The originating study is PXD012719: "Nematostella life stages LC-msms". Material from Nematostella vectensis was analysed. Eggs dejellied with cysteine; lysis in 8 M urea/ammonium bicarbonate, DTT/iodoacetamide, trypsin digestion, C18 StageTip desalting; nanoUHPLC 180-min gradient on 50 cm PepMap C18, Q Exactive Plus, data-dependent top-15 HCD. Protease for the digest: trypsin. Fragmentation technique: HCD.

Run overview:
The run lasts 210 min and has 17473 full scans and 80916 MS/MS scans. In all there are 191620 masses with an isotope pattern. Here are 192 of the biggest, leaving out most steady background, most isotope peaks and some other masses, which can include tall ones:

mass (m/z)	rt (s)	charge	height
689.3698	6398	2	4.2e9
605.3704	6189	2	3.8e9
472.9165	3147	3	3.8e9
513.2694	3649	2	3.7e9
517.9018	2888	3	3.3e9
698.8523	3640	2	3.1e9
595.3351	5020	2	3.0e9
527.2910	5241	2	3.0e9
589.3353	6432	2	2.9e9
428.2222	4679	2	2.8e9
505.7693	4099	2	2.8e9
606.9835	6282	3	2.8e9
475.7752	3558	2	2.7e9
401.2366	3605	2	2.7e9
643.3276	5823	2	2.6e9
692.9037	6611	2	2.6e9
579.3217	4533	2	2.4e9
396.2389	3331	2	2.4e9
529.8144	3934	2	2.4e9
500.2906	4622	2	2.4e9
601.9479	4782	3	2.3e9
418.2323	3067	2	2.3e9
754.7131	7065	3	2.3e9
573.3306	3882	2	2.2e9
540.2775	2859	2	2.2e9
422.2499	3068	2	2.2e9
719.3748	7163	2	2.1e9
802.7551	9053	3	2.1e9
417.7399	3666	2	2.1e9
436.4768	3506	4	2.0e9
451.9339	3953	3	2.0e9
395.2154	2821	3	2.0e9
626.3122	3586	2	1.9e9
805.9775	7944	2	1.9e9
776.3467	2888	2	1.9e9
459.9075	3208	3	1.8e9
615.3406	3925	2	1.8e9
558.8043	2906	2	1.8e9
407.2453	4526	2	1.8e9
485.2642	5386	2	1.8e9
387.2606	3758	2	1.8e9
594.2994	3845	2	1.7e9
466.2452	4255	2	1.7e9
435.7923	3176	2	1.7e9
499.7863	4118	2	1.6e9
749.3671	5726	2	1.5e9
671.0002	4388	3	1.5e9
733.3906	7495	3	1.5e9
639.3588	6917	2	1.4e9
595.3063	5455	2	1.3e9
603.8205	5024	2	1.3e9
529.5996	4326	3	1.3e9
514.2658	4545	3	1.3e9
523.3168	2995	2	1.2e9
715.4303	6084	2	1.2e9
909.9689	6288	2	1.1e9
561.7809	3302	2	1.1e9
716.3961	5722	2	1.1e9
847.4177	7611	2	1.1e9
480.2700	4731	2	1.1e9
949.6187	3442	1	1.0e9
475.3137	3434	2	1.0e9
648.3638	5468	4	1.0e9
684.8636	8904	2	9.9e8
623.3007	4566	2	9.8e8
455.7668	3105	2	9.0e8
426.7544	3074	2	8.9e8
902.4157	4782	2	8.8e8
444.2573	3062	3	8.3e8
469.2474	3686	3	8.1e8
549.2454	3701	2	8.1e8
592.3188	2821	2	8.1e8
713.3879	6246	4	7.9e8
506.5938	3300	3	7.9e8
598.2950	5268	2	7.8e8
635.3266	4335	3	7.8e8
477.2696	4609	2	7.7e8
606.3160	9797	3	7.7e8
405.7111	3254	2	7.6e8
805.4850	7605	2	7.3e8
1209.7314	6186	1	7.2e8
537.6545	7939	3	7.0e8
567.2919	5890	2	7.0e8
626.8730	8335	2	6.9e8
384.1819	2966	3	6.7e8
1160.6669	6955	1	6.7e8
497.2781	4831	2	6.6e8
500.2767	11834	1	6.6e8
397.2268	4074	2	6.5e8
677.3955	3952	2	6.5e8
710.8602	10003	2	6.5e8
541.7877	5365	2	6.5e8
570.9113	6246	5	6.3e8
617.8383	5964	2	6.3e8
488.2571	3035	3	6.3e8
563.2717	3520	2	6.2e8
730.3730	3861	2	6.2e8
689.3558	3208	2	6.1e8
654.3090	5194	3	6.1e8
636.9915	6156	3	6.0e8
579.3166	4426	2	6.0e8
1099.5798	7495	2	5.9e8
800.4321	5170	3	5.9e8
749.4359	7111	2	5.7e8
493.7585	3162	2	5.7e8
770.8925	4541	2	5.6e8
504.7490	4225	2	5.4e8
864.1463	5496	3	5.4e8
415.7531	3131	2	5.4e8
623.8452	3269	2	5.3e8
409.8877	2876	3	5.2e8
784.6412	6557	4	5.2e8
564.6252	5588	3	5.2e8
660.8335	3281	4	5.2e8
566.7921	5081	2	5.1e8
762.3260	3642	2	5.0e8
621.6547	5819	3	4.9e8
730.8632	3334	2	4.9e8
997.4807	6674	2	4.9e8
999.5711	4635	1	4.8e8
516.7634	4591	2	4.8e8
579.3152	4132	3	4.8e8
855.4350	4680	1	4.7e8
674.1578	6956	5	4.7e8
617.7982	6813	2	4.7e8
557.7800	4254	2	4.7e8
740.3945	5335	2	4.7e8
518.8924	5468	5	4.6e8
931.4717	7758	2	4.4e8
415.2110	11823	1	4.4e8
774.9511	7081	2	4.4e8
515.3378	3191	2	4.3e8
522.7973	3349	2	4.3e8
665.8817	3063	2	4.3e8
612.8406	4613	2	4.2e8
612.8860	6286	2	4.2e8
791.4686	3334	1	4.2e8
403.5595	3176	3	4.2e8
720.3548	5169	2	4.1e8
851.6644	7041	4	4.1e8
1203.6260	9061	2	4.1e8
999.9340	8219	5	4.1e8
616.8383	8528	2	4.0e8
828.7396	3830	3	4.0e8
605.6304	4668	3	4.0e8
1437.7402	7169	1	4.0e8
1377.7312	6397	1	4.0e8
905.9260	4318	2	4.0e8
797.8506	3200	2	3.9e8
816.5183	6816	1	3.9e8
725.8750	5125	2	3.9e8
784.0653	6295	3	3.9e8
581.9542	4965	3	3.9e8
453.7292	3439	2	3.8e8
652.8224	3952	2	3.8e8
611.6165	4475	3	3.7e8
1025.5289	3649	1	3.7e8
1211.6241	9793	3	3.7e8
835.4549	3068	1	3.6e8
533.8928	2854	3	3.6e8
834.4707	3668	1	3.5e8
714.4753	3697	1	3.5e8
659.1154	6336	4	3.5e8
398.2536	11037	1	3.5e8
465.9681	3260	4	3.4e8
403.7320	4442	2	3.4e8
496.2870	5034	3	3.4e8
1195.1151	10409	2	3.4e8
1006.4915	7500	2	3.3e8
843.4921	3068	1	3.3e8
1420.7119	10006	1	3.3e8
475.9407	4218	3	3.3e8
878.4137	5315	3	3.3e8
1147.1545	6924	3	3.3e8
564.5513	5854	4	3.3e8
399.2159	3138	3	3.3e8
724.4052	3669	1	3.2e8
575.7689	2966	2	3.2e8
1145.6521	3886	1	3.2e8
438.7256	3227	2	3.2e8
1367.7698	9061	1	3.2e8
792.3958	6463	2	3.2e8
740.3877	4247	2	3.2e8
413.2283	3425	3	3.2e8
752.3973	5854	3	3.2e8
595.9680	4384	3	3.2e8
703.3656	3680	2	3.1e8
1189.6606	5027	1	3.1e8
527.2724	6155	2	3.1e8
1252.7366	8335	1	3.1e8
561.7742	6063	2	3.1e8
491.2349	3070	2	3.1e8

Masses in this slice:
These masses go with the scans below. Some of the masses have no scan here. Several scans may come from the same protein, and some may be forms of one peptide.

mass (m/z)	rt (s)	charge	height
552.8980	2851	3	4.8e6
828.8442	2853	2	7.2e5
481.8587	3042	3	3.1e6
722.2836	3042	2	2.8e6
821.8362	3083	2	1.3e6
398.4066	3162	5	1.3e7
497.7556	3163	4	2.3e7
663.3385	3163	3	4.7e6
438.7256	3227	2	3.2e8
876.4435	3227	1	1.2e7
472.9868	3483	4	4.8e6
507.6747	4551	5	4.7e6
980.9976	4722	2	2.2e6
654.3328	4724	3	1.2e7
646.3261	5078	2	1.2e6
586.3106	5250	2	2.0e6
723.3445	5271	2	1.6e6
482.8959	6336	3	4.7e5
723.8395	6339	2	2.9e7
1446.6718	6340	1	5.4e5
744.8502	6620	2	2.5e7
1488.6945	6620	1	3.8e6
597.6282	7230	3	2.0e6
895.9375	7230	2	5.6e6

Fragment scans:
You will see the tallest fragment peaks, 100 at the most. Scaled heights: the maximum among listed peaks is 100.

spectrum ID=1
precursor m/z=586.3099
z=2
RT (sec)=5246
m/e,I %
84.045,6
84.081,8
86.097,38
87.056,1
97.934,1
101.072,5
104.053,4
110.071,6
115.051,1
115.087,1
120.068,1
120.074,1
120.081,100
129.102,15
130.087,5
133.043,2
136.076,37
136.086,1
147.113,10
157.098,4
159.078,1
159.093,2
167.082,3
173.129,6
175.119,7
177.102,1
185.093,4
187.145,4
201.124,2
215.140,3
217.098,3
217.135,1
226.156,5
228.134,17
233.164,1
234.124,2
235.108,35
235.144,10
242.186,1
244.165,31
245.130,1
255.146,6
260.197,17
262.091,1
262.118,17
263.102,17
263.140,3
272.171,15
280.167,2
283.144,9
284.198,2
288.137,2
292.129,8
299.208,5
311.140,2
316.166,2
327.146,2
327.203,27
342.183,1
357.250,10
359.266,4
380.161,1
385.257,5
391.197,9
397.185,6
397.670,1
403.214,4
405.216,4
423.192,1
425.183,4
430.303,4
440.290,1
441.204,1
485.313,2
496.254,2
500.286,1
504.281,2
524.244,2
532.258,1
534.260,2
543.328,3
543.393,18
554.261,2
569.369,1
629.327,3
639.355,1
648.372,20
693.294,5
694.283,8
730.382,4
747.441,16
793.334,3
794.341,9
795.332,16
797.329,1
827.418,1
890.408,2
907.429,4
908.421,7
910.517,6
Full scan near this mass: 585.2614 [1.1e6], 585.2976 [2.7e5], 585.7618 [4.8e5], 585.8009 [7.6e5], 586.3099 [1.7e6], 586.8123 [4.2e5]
Fragment annotation:
147.11	y1
244.17	y2
357.25	y3
485.31	y4
648.37	y5
747.44	y6
910.52	y7
115.05	b2
262.12	b3
425.18	b4
524.24	b5
129.10	y1-H2O
130.09	y1-NH3
226.16	y2-H2O
87.06	a2
234.12	a3
397.19	a4
496.25	a5
235.14	YV-CO internal
263.14	YV internal
283.14	FY-CO internal
292.13	YQ internal
311.14	FY internal
391.20	VYQ internal
405.22	YQL internal
504.28	VYQL internal
554.26	YVYQ internal
84.05	Imm-Q-NH3
84.08	Imm-K-NH3
86.10	Imm-L/I
101.07	Imm-Q
120.08	Imm-F
136.08	Imm-Y
Match: GGFYVYQLPK - secure

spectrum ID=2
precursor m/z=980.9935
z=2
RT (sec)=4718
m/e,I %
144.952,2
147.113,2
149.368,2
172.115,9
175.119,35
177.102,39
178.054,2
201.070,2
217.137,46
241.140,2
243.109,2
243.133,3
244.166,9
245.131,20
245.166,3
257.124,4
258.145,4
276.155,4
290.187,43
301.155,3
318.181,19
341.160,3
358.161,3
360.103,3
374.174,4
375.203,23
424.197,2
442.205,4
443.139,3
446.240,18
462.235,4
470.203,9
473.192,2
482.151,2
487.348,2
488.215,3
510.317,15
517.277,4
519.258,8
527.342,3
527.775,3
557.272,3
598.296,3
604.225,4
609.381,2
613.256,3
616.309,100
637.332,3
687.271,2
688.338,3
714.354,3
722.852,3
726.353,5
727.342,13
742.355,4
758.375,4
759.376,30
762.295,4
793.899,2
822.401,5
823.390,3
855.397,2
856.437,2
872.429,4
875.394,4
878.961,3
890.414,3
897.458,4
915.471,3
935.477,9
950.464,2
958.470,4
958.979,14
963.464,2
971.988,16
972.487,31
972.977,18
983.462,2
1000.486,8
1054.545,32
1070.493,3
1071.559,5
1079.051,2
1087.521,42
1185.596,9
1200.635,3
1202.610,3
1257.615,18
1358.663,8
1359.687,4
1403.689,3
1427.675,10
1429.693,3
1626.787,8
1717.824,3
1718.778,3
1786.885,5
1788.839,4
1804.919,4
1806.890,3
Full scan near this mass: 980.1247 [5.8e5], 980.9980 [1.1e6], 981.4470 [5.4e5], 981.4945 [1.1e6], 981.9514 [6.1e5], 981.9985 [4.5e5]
Fragment annotation:
175.12	y1
527.34	y4
1071.56	y9
1202.61	y10
637.33	y11^2
722.85	y13^2
758.38	y14^2
793.90	y15^2
822.40	y16^2
878.96	y17^2
318.18	b2
375.20	b3
446.24	b4
517.28	b5
688.34	b7
759.38	b8
890.41	b9
1786.89	b17
510.32	y4-NH3
609.38	y5-NH3
856.44	y7-NH3
1054.55	y9-NH3
527.78	y9-NH3^2
1185.60	y10-NH3
1427.68	y13-NH3
714.35	y13-NH3^2
1626.79	y16-NH3
742.36	b8-NH3
1070.49	b11-H2O
177.10	a1
290.19	a2
971.99	precursor-H2O^2
972.49	precursor-NH3^2
243.11	AGN internal
257.12	GAAG internal
Match: (+57.02)-FLGAAGNAMPTSC(+57.02)VPVRR - favoured

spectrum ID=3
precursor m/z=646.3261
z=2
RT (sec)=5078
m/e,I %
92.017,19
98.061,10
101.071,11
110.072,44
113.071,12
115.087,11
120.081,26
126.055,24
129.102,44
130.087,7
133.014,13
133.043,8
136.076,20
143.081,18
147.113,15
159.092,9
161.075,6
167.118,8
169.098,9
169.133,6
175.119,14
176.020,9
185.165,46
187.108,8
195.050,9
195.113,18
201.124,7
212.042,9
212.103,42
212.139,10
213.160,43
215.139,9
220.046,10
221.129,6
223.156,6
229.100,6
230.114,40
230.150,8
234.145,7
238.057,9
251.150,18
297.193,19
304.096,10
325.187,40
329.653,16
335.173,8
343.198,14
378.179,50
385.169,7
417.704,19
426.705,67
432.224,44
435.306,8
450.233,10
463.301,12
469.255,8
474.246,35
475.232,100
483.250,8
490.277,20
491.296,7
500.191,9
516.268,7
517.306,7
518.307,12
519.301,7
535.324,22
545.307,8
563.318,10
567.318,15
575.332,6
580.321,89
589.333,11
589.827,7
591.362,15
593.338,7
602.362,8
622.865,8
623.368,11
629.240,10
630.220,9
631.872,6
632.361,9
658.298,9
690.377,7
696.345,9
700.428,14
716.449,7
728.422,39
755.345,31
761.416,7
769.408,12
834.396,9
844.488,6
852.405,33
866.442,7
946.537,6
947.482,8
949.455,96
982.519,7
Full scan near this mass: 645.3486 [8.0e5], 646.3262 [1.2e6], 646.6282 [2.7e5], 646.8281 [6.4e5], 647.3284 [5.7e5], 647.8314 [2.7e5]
Fragment annotation:
175.12	y1
658.30	y5
329.65	y5^2
755.35	y6
378.18	y6^2
852.41	y7
426.71	y7^2
949.46	y8
475.23	y8^2
143.08	b1
230.11	b2
343.20	b3
834.40	y7-H2O
417.70	y7-H2O^2
212.10	b2-H2O
325.19	b3-H2O
115.09	a1
133.04	Imm-C(cam)
Match: (+43.01)-VSLPPPPPEC(+57.02)R - probable

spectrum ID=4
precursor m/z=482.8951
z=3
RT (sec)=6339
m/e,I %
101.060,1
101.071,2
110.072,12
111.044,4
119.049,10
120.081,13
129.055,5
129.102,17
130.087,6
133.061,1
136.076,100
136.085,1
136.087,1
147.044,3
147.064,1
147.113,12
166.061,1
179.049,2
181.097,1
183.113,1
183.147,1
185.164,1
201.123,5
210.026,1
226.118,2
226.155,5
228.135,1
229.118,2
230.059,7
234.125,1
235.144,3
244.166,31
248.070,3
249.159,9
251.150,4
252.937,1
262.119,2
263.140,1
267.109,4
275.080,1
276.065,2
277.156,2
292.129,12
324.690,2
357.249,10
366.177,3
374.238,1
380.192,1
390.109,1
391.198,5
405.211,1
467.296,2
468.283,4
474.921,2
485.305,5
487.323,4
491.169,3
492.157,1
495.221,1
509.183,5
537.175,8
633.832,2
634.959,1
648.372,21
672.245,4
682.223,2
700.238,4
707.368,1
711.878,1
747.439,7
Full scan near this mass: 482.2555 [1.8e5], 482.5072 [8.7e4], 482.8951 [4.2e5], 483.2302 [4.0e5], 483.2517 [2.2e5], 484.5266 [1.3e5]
Compared with scan 1, this peptide measures about 275.06 Da heavier. The peaks in common include scan 1's y1, y2, y3, y4, y5 and y6. Shifted by that mass: scan 1's b2 to 390.11 (b4 here), b3 to 537.18 (b5 here), b4 to 700.24 (b6 here).
Fragment annotation:
147.11	y1
244.17	y2
357.25	y3
485.31	y4
648.37	y5
324.69	y5^2
747.44	y6
276.07	b2
390.11	b4
537.18	b5
700.24	b6
129.10	y1-H2O
130.09	y1-NH3
226.16	y2-H2O
467.30	y4-H2O
468.28	y4-NH3
682.22	b6-H2O
248.07	a2
509.18	a5
672.25	a6
235.14	YV-CO internal
262.12	GGF internal
263.14	YV internal
275.08	C(+57.02)GG internal
292.13	YQ internal
391.20	VYQ internal
405.21	YQL internal
101.07	Imm-Q
120.08	Imm-F
136.08	Imm-Y
Match: N(+0.98)C(+57.02)GGFYVYQLPK - secure

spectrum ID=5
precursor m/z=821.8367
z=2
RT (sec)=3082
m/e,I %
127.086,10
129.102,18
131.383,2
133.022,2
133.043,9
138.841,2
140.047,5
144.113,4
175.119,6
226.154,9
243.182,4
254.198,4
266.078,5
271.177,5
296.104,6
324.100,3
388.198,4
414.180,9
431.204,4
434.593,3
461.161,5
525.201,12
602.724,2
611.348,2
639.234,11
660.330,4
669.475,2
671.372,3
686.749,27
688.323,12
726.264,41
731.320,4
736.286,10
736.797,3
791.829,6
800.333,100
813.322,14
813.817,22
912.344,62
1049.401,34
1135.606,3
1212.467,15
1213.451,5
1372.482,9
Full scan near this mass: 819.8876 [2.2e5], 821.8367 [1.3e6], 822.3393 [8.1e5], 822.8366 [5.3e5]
Fragment annotation:
175.12	y1
639.23	y5
726.26	y6
912.34	y7
1049.40	y8
525.20	y8^2
1212.47	y9
1372.48	y10
686.75	y10^2
736.29	y11^2
271.18	b2
431.20	b3
731.32	b5
414.18	b3-NH3
144.11	a1
243.18	a2
813.32	precursor-NH3^2
296.10	C(+57.02)Y-CO internal
324.10	C(+57.02)Y internal
461.16	C(+57.02)YH internal
133.04	Imm-C(cam)
813.82	precursor-NH3^2 M+1
Match: (+43.01)-KVC(+57.02)YHWSGSC(+57.02)C(+57.02)R - uncertain; K(+43.01)VC(+57.02)YHWSGSC(+57.02)C(+57.02)R - uncertain
Too few site-determining ions to place the modification firmly.

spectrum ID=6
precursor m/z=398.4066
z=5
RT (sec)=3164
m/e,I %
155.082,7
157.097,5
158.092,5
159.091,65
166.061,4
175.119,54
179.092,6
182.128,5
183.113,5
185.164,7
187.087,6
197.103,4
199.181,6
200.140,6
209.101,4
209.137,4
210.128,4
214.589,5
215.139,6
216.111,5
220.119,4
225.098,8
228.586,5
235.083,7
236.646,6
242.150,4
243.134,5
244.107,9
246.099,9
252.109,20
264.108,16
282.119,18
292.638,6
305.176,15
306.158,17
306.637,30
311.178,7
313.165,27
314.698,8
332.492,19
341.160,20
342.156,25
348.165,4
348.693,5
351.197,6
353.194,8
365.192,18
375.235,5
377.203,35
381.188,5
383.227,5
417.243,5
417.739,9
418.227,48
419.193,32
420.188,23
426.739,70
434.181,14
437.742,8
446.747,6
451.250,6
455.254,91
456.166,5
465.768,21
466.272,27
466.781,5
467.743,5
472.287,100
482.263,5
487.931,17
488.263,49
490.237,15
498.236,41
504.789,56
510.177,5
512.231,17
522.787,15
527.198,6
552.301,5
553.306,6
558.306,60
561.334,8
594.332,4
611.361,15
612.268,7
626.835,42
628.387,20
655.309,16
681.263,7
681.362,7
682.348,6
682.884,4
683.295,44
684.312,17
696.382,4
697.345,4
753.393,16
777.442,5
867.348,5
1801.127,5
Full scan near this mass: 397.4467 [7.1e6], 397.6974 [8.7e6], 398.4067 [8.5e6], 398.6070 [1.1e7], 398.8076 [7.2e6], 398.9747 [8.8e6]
Fragment annotation:
175.12	y1
375.24	y3
472.29	y4
236.65	y4^2
305.18	y5^2
696.38	y6
348.69	y6^2
753.39	y7
377.20	y7^2
426.74	y8^2
612.27	b5
306.64	b5^2
342.16	b6^2
419.19	b8^2
512.23	b9^2
158.09	y1-NH3
418.23	y8-NH3^2
155.08	PG internal
157.10	VG internal
197.10	SH-CO internal
216.11	GW-CO internal
225.10	SH internal
244.11	GW internal
264.11	GSH-H2O internal
282.12	GSH internal
306.16	HAP internal
341.16	PGW internal
381.19	VGSH internal
456.17	C(+57.02)GTH internal
159.09	Imm-W
Match: RC(+57.02)GTHAPGWIVGSHPSLR - secure

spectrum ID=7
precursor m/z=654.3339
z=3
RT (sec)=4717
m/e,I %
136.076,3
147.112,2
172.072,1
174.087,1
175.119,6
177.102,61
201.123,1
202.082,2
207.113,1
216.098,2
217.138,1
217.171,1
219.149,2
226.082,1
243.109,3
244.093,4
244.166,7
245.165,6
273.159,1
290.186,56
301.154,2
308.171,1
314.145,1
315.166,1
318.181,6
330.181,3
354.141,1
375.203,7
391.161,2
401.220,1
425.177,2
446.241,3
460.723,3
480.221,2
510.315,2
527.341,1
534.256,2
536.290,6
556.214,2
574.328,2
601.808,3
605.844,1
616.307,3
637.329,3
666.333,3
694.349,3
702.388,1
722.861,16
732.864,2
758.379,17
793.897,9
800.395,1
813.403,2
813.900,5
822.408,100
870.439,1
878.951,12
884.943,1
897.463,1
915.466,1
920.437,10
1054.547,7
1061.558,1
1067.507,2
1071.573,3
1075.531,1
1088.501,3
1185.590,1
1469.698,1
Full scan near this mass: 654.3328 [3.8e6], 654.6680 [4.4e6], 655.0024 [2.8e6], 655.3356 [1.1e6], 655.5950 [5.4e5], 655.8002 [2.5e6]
Fragment annotation:
175.12	y1
527.34	y4
1071.57	y9
536.29	y9^2
601.81	y10^2
637.33	y11^2
694.35	y12^2
722.86	y13^2
758.38	y14^2
793.90	y15^2
822.41	y16^2
878.95	y17^2
318.18	b2
375.20	b3
446.24	b4
510.32	y4-NH3
1054.55	y9-NH3
1185.59	y10-NH3
813.40	y16-H2O^2
813.90	y16-NH3^2
870.44	y17-NH3^2
884.94	b17-H2O^2
177.10	a1
290.19	a2
172.07	GN internal
243.11	AGN internal
314.15	AAGN internal
Match: (+57.02)-FLGAAGNAMPTSC(+57.02)VPVRR - probable

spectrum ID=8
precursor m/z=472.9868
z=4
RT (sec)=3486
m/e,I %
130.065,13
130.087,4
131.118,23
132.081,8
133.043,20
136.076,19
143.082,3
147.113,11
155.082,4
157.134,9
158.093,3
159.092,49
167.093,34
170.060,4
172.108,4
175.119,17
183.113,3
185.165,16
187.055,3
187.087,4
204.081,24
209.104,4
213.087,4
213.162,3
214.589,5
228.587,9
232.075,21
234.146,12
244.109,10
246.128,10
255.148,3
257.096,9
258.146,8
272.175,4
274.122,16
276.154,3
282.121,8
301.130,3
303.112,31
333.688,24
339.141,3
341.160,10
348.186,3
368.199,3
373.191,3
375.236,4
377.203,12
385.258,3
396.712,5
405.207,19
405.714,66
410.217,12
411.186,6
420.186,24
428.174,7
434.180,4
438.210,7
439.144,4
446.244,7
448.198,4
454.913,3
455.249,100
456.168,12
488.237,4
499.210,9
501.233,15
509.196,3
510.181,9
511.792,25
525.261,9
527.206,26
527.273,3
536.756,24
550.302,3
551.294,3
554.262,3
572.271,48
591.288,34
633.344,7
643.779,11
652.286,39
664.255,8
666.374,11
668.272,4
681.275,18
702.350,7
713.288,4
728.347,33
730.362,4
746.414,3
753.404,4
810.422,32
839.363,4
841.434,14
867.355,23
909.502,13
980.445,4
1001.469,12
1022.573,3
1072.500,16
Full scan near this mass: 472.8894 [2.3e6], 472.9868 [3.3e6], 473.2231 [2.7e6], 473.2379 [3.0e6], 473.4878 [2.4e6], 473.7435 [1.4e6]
Against scan 6, this peptide measures about 99.08 Da lighter. Shared peaks include that scan's y1 and y3. Shifted by that mass, divided by the ion's charge: scan 6's y8^2 to 377.20 (y6^2 here).
Fragment annotation:
175.12	y1
375.24	y3
666.37	y5
333.69	y5^2
753.40	y6
377.20	y6^2
810.42	y7
405.71	y7^2
909.50	y8
455.25	y8^2
1022.57	y9
511.79	y9^2
633.34	y11^2
454.91	y12^3
456.17	b4
228.59	b4^2
527.21	b5
681.28	b7
867.36	b8
434.18	b8^2
980.45	b9
572.27	b16^3
158.09	y1-NH3
368.20	y6-H2O^2
396.71	y7-H2O^2
446.24	y8-H2O^2
509.20	b5-H2O
133.04	a1
428.17	a4
499.21	a5
839.36	a8
155.08	PG internal
185.17	IV-CO internal
209.10	HA internal
213.16	IV internal
244.11	GW internal
282.12	SH(+57.02) internal
339.14	GSH(+57.02) internal
341.16	PGW internal
438.21	VGSH(+57.02) internal
159.09	Imm-W
Match: C(+57.02)GTHAPGWIVGSH(+57.02)PSLR - favoured

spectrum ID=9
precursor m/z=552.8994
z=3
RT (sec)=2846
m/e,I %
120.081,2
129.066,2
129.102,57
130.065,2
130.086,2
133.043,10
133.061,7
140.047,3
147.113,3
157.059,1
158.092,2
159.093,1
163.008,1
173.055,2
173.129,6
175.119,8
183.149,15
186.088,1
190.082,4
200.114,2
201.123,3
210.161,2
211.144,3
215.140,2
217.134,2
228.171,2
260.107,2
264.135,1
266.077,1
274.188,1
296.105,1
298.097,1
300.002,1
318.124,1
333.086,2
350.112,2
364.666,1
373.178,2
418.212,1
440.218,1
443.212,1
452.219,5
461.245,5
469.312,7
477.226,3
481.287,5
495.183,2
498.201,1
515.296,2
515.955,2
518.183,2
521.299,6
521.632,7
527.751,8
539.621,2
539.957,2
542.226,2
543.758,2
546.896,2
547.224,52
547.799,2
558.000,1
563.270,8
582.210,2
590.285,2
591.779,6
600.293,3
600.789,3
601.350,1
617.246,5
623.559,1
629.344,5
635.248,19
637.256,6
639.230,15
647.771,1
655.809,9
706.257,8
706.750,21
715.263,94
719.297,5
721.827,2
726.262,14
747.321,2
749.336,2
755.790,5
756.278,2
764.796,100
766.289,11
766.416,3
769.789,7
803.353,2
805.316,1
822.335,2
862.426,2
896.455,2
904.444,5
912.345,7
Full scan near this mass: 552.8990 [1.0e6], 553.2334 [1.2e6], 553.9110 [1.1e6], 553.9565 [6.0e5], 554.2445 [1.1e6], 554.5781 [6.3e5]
Fragment annotation:
175.12	y1
495.18	y3
582.21	y4
639.23	y5
726.26	y6
912.35	y7
635.25	y9^2
715.26	y10^2
764.80	y11^2
228.17	b2
373.18	b5^2
158.09	y1-NH3
318.12	y2-NH3
706.26	y10-H2O^2
706.75	y10-NH3^2
755.79	y11-H2O^2
756.28	y11-NH3^2
210.16	b2-H2O
211.14	b2-NH3
186.09	b3-NH3^2
364.67	b5-NH3^2
546.90	precursor-H2O^3
547.22	precursor-NH3^3
260.11	VC(+57.02) internal
518.18	C(+57.02)YH(+57.02) internal
617.25	VC(+57.02)YH(+57.02) internal
133.04	Imm-C(cam)
159.09	Imm-W
Match: KVC(+57.02)YH(+57.02)WSGSC(+57.02)C(+57.02)R - favoured

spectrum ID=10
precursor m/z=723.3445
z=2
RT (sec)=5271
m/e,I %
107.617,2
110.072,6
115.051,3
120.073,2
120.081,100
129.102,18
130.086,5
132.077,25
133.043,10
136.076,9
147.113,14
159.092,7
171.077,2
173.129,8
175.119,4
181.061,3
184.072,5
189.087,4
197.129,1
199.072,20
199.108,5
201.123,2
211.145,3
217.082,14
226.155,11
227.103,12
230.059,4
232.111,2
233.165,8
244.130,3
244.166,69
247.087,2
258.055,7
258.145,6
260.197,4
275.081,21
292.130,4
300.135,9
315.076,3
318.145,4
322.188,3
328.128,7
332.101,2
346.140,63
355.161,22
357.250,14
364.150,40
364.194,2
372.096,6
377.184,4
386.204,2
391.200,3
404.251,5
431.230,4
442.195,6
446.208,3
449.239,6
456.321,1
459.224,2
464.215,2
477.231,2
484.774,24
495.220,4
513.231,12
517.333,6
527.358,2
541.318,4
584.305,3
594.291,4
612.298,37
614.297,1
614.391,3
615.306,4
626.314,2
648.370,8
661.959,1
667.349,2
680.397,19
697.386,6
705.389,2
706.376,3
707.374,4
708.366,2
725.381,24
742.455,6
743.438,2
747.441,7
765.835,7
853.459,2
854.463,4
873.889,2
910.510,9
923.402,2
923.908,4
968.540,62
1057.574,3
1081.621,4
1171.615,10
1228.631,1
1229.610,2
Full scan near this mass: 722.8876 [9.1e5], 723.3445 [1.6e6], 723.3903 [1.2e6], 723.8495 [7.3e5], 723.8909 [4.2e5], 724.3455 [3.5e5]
Against scan 4, the neutral mass is about 0.99 Da lighter. Recurring here: scan 4's y1, y2, y3, y5 and y6. Moved by the same mass: scan 4's b2 to 275.08.
Fragment annotation:
147.11	y1
244.17	y2
357.25	y3
648.37	y5
747.44	y6
910.51	y7
1057.57	y8
1171.62	y10
275.08	b2
332.10	b3
129.10	y1-H2O
130.09	y1-NH3
226.16	y2-H2O
258.06	b2-NH3
315.08	b3-NH3
372.10	b4-NH3
247.09	a2
391.20	VYQ internal
120.08	Imm-F
133.04	Imm-C(cam)
136.08	Imm-Y
Match: NC(+57.02)GGFYVYQLPK - secure

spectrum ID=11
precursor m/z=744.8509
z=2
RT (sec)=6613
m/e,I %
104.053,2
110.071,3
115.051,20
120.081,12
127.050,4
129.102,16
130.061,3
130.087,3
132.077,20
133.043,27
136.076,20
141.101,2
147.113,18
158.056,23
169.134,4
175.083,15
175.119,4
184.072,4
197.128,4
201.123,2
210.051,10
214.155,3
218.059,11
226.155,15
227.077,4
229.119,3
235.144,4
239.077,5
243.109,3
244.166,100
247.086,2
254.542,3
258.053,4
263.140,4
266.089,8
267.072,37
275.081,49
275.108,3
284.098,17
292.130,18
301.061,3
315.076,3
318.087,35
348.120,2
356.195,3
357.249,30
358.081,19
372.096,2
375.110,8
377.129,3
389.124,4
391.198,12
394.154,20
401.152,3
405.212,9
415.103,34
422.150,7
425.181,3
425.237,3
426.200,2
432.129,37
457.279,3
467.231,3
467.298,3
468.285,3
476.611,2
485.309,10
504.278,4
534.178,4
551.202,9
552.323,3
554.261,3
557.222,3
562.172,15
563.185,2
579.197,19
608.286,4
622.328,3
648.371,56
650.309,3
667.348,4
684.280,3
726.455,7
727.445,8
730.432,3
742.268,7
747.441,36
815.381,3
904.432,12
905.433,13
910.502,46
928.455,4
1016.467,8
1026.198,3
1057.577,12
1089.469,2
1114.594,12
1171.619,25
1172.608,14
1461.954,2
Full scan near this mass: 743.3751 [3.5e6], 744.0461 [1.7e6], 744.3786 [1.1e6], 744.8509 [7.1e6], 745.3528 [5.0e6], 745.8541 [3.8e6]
Compared with scan 10, the neutral mass is about 43.01 Da heavier. Recurring here: scan 10's y1, y2, y3, y5, y6, y7, y8 and y10. Moved by the same mass: that scan's b2 to 318.09, b3 to 375.11.
Fragment annotation:
147.11	y1
244.17	y2
357.25	y3
485.31	y4
648.37	y5
747.44	y6
910.50	y7
1057.58	y8
1114.59	y9
1171.62	y10
158.06	b1
318.09	b2
375.11	b3
432.13	b4
579.20	b5
742.27	b6
129.10	y1-H2O
130.09	y1-NH3
226.16	y2-H2O
467.30	y4-H2O
468.29	y4-NH3
301.06	b2-NH3
358.08	b3-NH3
415.10	b4-NH3
562.17	b5-NH3
130.06	a1
551.20	a5
115.05	GG internal
218.06	C(+57.02)G internal
235.14	YV-CO internal
263.14	YV internal
275.08	C(+57.02)GG internal
292.13	YQ internal
391.20	VYQ internal
405.21	YQL internal
422.15	C(+57.02)GGF internal
425.18	GGFY internal
426.20	YVY internal
467.23	GFYV internal
554.26	YVYQ internal
120.08	Imm-F
133.04	Imm-C(cam)
136.08	Imm-Y
Match: (+43.01)-NC(+57.02)GGFYVYQLPK - probable

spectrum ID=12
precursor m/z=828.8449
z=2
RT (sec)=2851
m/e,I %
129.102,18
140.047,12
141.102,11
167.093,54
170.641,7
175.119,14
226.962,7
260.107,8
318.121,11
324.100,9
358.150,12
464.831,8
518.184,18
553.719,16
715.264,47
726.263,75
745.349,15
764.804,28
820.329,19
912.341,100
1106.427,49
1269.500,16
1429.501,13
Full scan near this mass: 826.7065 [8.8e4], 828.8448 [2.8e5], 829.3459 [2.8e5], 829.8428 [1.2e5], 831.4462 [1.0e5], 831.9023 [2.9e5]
Fragment annotation:
175.12	y1
726.26	y6
912.34	y7
1106.43	y8
553.72	y8^2
1269.50	y9
1429.50	y10
715.26	y10^2
764.80	y11^2
745.35	b5
318.12	y2-NH3
820.33	precursor-NH3^2
260.11	VC(+57.02) internal
324.10	C(+57.02)Y internal
358.15	YH(+57.02) internal
518.18	C(+57.02)YH(+57.02) internal
Match: KVC(+57.02)YH(+57.02)WSGSC(+57.02)C(+57.02)R - probable

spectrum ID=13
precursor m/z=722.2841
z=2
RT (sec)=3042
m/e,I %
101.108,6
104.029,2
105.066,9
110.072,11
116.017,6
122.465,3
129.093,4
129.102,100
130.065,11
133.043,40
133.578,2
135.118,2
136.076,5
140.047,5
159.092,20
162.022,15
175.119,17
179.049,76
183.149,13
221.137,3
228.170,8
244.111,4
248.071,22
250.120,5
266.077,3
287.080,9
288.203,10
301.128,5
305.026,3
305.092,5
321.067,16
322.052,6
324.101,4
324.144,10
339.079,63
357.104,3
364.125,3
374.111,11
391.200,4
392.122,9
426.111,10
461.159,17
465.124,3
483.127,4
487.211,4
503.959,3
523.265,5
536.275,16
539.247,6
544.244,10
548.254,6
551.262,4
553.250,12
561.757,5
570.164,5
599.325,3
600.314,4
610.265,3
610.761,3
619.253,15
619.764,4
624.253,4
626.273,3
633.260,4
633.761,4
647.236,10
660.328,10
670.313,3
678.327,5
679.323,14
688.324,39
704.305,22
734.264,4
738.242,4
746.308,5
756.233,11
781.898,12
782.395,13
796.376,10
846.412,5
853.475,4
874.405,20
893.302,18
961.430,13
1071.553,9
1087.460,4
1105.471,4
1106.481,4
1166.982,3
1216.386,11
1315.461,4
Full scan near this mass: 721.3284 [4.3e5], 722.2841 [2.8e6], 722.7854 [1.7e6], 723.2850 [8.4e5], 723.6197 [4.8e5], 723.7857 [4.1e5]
Fragment annotation:
179.05	y1
339.08	y2
426.11	y3
483.13	y4
570.16	y5
756.23	y6
893.30	y7
1216.39	y9
1315.46	y10
228.17	b2
551.26	b4
688.32	b5
874.41	b6
961.43	b7
1105.47	b9
553.25	b9^2
633.26	b10^2
321.07	y2-H2O
465.12	y4-H2O
738.24	y6-H2O
670.31	b5-H2O
1087.46	b9-H2O
544.24	b9-H2O^2
624.25	b10-H2O^2
101.11	a1
523.27	a4
660.33	a5
287.08	GSC(+57.02)-H2O internal
305.09	GSC(+57.02) internal
392.12	SGSC(+57.02) internal
461.16	C(+57.02)YH internal
487.21	YHW internal
647.24	C(+57.02)YHW internal
110.07	Imm-H
133.04	Imm-C(cam)
136.08	Imm-Y
159.09	Imm-W
633.76	b10^2 M+1
1106.48	b9 M+1
Match: KVC(+57.02)YHWSGSC(+57.02)C(+57.02) - secure

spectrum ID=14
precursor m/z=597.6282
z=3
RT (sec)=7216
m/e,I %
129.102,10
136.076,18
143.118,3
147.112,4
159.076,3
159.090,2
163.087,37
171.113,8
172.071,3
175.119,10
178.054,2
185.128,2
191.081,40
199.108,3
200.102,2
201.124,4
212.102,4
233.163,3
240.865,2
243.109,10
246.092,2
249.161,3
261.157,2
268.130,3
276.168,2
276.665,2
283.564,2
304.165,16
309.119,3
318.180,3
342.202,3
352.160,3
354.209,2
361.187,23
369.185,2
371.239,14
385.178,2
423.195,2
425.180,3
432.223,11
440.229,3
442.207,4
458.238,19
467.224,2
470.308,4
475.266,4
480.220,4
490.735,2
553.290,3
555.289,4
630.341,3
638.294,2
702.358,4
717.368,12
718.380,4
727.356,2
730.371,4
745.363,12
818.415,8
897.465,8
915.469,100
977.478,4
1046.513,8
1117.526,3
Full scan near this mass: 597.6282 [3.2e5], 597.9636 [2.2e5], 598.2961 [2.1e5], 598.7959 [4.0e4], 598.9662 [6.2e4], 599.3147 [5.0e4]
Fragment annotation:
175.12	y1
371.24	y3
470.31	y4
630.34	y5
717.37	y6
818.42	y7
915.47	y8
458.24	y8^2
1046.51	y9
191.08	b1
304.17	b2
361.19	b3
432.22	b4
745.36	b8
354.21	y3-NH3
897.47	y8-H2O
727.36	b8-H2O
163.09	a1
276.17	a2
143.12	LG-CO internal
171.11	LG internal
172.07	GN internal
199.11	PT internal
200.10	GAA internal
243.11	AGN internal
Match: (+43.01)-FLGAAGNAMPTSC(+57.02)VPVR - probable

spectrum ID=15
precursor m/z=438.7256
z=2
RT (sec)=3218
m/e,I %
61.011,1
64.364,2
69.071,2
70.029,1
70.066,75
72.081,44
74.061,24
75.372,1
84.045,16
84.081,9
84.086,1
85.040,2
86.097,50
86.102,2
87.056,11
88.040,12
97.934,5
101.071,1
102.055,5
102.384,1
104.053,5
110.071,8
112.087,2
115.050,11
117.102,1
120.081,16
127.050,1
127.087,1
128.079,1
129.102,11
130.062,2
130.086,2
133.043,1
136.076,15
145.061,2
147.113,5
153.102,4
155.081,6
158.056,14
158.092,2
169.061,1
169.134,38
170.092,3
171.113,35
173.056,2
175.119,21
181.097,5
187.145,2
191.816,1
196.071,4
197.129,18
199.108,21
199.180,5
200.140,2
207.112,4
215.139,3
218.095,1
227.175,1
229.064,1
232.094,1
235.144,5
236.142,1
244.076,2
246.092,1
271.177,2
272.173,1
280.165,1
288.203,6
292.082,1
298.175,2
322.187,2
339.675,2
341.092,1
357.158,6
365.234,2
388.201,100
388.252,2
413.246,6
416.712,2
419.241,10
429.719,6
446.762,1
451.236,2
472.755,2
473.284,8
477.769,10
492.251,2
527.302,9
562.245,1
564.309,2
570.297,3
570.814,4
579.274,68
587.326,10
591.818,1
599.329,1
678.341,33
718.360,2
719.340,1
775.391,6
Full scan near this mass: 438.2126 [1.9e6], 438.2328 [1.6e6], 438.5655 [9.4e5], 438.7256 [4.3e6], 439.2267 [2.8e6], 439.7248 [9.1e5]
Fragment annotation:
175.12	y1
288.20	y2
419.24	y3
579.27	y4
678.34	y5
339.68	y5^2
775.39	y6
388.20	y6^2
199.11	b2
298.18	b3
158.09	y1-NH3
271.18	y2-NH3
562.25	y4-NH3
181.10	b2-H2O
280.17	b3-H2O
74.06	a1
171.11	a2
429.72	precursor-H2O^2
169.13	PV-CO internal
197.13	PV internal
357.16	PVC(+57.02) internal
70.07	Imm-P
72.08	Imm-V
86.10	Imm-L/I
104.05	Imm-M
112.09	Imm-R-NH3
133.04	Imm-C(cam)
Match: TPVC(+57.02)MLR - secure

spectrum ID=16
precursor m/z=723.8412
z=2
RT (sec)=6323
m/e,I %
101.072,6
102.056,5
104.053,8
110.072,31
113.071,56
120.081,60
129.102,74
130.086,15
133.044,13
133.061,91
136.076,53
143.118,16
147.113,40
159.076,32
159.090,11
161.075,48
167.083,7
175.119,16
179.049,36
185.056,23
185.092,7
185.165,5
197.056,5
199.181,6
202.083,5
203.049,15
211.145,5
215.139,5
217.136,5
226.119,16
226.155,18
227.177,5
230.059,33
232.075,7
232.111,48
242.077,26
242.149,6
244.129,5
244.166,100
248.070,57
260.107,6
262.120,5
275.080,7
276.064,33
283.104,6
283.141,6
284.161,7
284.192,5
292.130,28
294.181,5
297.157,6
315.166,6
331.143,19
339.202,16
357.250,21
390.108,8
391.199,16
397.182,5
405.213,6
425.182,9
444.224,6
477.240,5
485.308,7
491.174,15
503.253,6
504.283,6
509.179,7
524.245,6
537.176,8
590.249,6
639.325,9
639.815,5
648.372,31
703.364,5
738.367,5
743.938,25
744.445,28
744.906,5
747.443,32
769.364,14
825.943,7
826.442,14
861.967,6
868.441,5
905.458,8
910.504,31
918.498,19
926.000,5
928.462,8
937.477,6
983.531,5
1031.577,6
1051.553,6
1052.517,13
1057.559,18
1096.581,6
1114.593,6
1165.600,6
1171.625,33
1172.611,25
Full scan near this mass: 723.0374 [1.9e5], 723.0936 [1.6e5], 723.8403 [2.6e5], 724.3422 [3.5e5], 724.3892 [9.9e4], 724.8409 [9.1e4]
Same neutral mass as scan 4, in a different charge state and at about the same time. Shared peaks include that scan's b4, b5, y1, y2, y3, y4, y5 and y6.
Fragment annotation:
147.11	y1
244.17	y2
357.25	y3
485.31	y4
648.37	y5
747.44	y6
910.50	y7
1114.59	y9
1171.63	y10
276.06	b2
390.11	b4
537.18	b5
129.10	y1-H2O
130.09	y1-NH3
226.16	y2-H2O
248.07	a2
509.18	a5
262.12	GGF internal
275.08	C(+57.02)GG internal
339.20	QLP internal
391.20	VYQ internal
405.21	YQL internal
425.18	GGFY internal
504.28	VYQL internal
101.07	Imm-Q
120.08	Imm-F
133.04	Imm-C(cam)
136.08	Imm-Y
Match: N(+0.98)C(+57.02)GGFYVYQLPK - secure

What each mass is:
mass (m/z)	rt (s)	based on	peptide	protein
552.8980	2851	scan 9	KVC(+57.02)YH(+57.02)WSGSC(+57.02)C(+57.02)R (uncertain)	UMOD/GP2/OIT3-like D8C domain-containing protein (A7RPI2), if the peptide is right
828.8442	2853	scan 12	KVC(+57.02)YH(+57.02)WSGSC(+57.02)C(+57.02)R	UMOD/GP2/OIT3-like D8C domain-containing protein (A7RPI2)
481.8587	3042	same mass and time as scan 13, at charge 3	KVC(+57.02)YHWSGSC(+57.02)C(+57.02)	UMOD/GP2/OIT3-like D8C domain-containing protein (A7RPI2)
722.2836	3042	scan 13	KVC(+57.02)YHWSGSC(+57.02)C(+57.02)	UMOD/GP2/OIT3-like D8C domain-containing protein (A7RPI2)
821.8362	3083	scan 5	(+43.01)-KVC(+57.02)YHWSGSC(+57.02)C(+57.02)R (site uncertain)	UMOD/GP2/OIT3-like D8C domain-containing protein (A7RPI2)
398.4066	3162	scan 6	RC(+57.02)GTHAPGWIVGSHPSLR	UMOD/GP2/OIT3-like D8C domain-containing protein (A7RPI2)
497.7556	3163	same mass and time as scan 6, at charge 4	RC(+57.02)GTHAPGWIVGSHPSLR	UMOD/GP2/OIT3-like D8C domain-containing protein (A7RPI2)
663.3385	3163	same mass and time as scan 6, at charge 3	RC(+57.02)GTHAPGWIVGSHPSLR	UMOD/GP2/OIT3-like D8C domain-containing protein (A7RPI2)
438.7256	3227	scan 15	TPVC(+57.02)MLR	UMOD/GP2/OIT3-like D8C domain-containing protein (A7RPI2)
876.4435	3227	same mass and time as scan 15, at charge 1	TPVC(+57.02)MLR	UMOD/GP2/OIT3-like D8C domain-containing protein (A7RPI2)
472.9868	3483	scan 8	C(+57.02)GTHAPGWIVGSH(+57.02)PSLR (uncertain)	UMOD/GP2/OIT3-like D8C domain-containing protein (A7RPI2), if the peptide is right
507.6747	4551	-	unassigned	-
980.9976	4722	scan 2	(+57.02)-FLGAAGNAMPTSC(+57.02)VPVRR (uncertain)	UMOD/GP2/OIT3-like D8C domain-containing protein (A7RPI2), if the peptide is right
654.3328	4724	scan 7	(+57.02)-FLGAAGNAMPTSC(+57.02)VPVRR	UMOD/GP2/OIT3-like D8C domain-containing protein (A7RPI2)
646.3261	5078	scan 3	(+43.01)-VSLPPPPPEC(+57.02)R	UMOD/GP2/OIT3-like D8C domain-containing protein (A7RPI2)
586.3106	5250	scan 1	GGFYVYQLPK	UMOD/GP2/OIT3-like D8C domain-containing protein (A7RPI2)
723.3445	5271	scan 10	NC(+57.02)GGFYVYQLPK	UMOD/GP2/OIT3-like D8C domain-containing protein (A7RPI2)
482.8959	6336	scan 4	N(+0.98)C(+57.02)GGFYVYQLPK	UMOD/GP2/OIT3-like D8C domain-containing protein (A7RPI2)
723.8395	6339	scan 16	N(+0.98)C(+57.02)GGFYVYQLPK	UMOD/GP2/OIT3-like D8C domain-containing protein (A7RPI2)
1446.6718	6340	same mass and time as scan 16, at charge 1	N(+0.98)C(+57.02)GGFYVYQLPK	UMOD/GP2/OIT3-like D8C domain-containing protein (A7RPI2)
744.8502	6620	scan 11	(+43.01)-NC(+57.02)GGFYVYQLPK	UMOD/GP2/OIT3-like D8C domain-containing protein (A7RPI2)
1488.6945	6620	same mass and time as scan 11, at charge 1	(+43.01)-NC(+57.02)GGFYVYQLPK	UMOD/GP2/OIT3-like D8C domain-containing protein (A7RPI2)
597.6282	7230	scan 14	(+43.01)-FLGAAGNAMPTSC(+57.02)VPVR	UMOD/GP2/OIT3-like D8C domain-containing protein (A7RPI2)
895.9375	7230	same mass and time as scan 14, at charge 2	(+43.01)-FLGAAGNAMPTSC(+57.02)VPVR	UMOD/GP2/OIT3-like D8C domain-containing protein (A7RPI2)

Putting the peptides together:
- Scans 1, 3, 4, 5, 6, 7, 10, 11, 12, 13, 14, 15 and 16: 9 peptides of UMOD/GP2/OIT3-like D8C domain-containing protein (NEMVEDRAFT_v1g200164, A7RPI2). These scans cover residues 309-326, 333-344, 353-364, 377-387, 422-439 and 495-501 of its 507 residues. Scans 2, 8 and 9 may belong here too.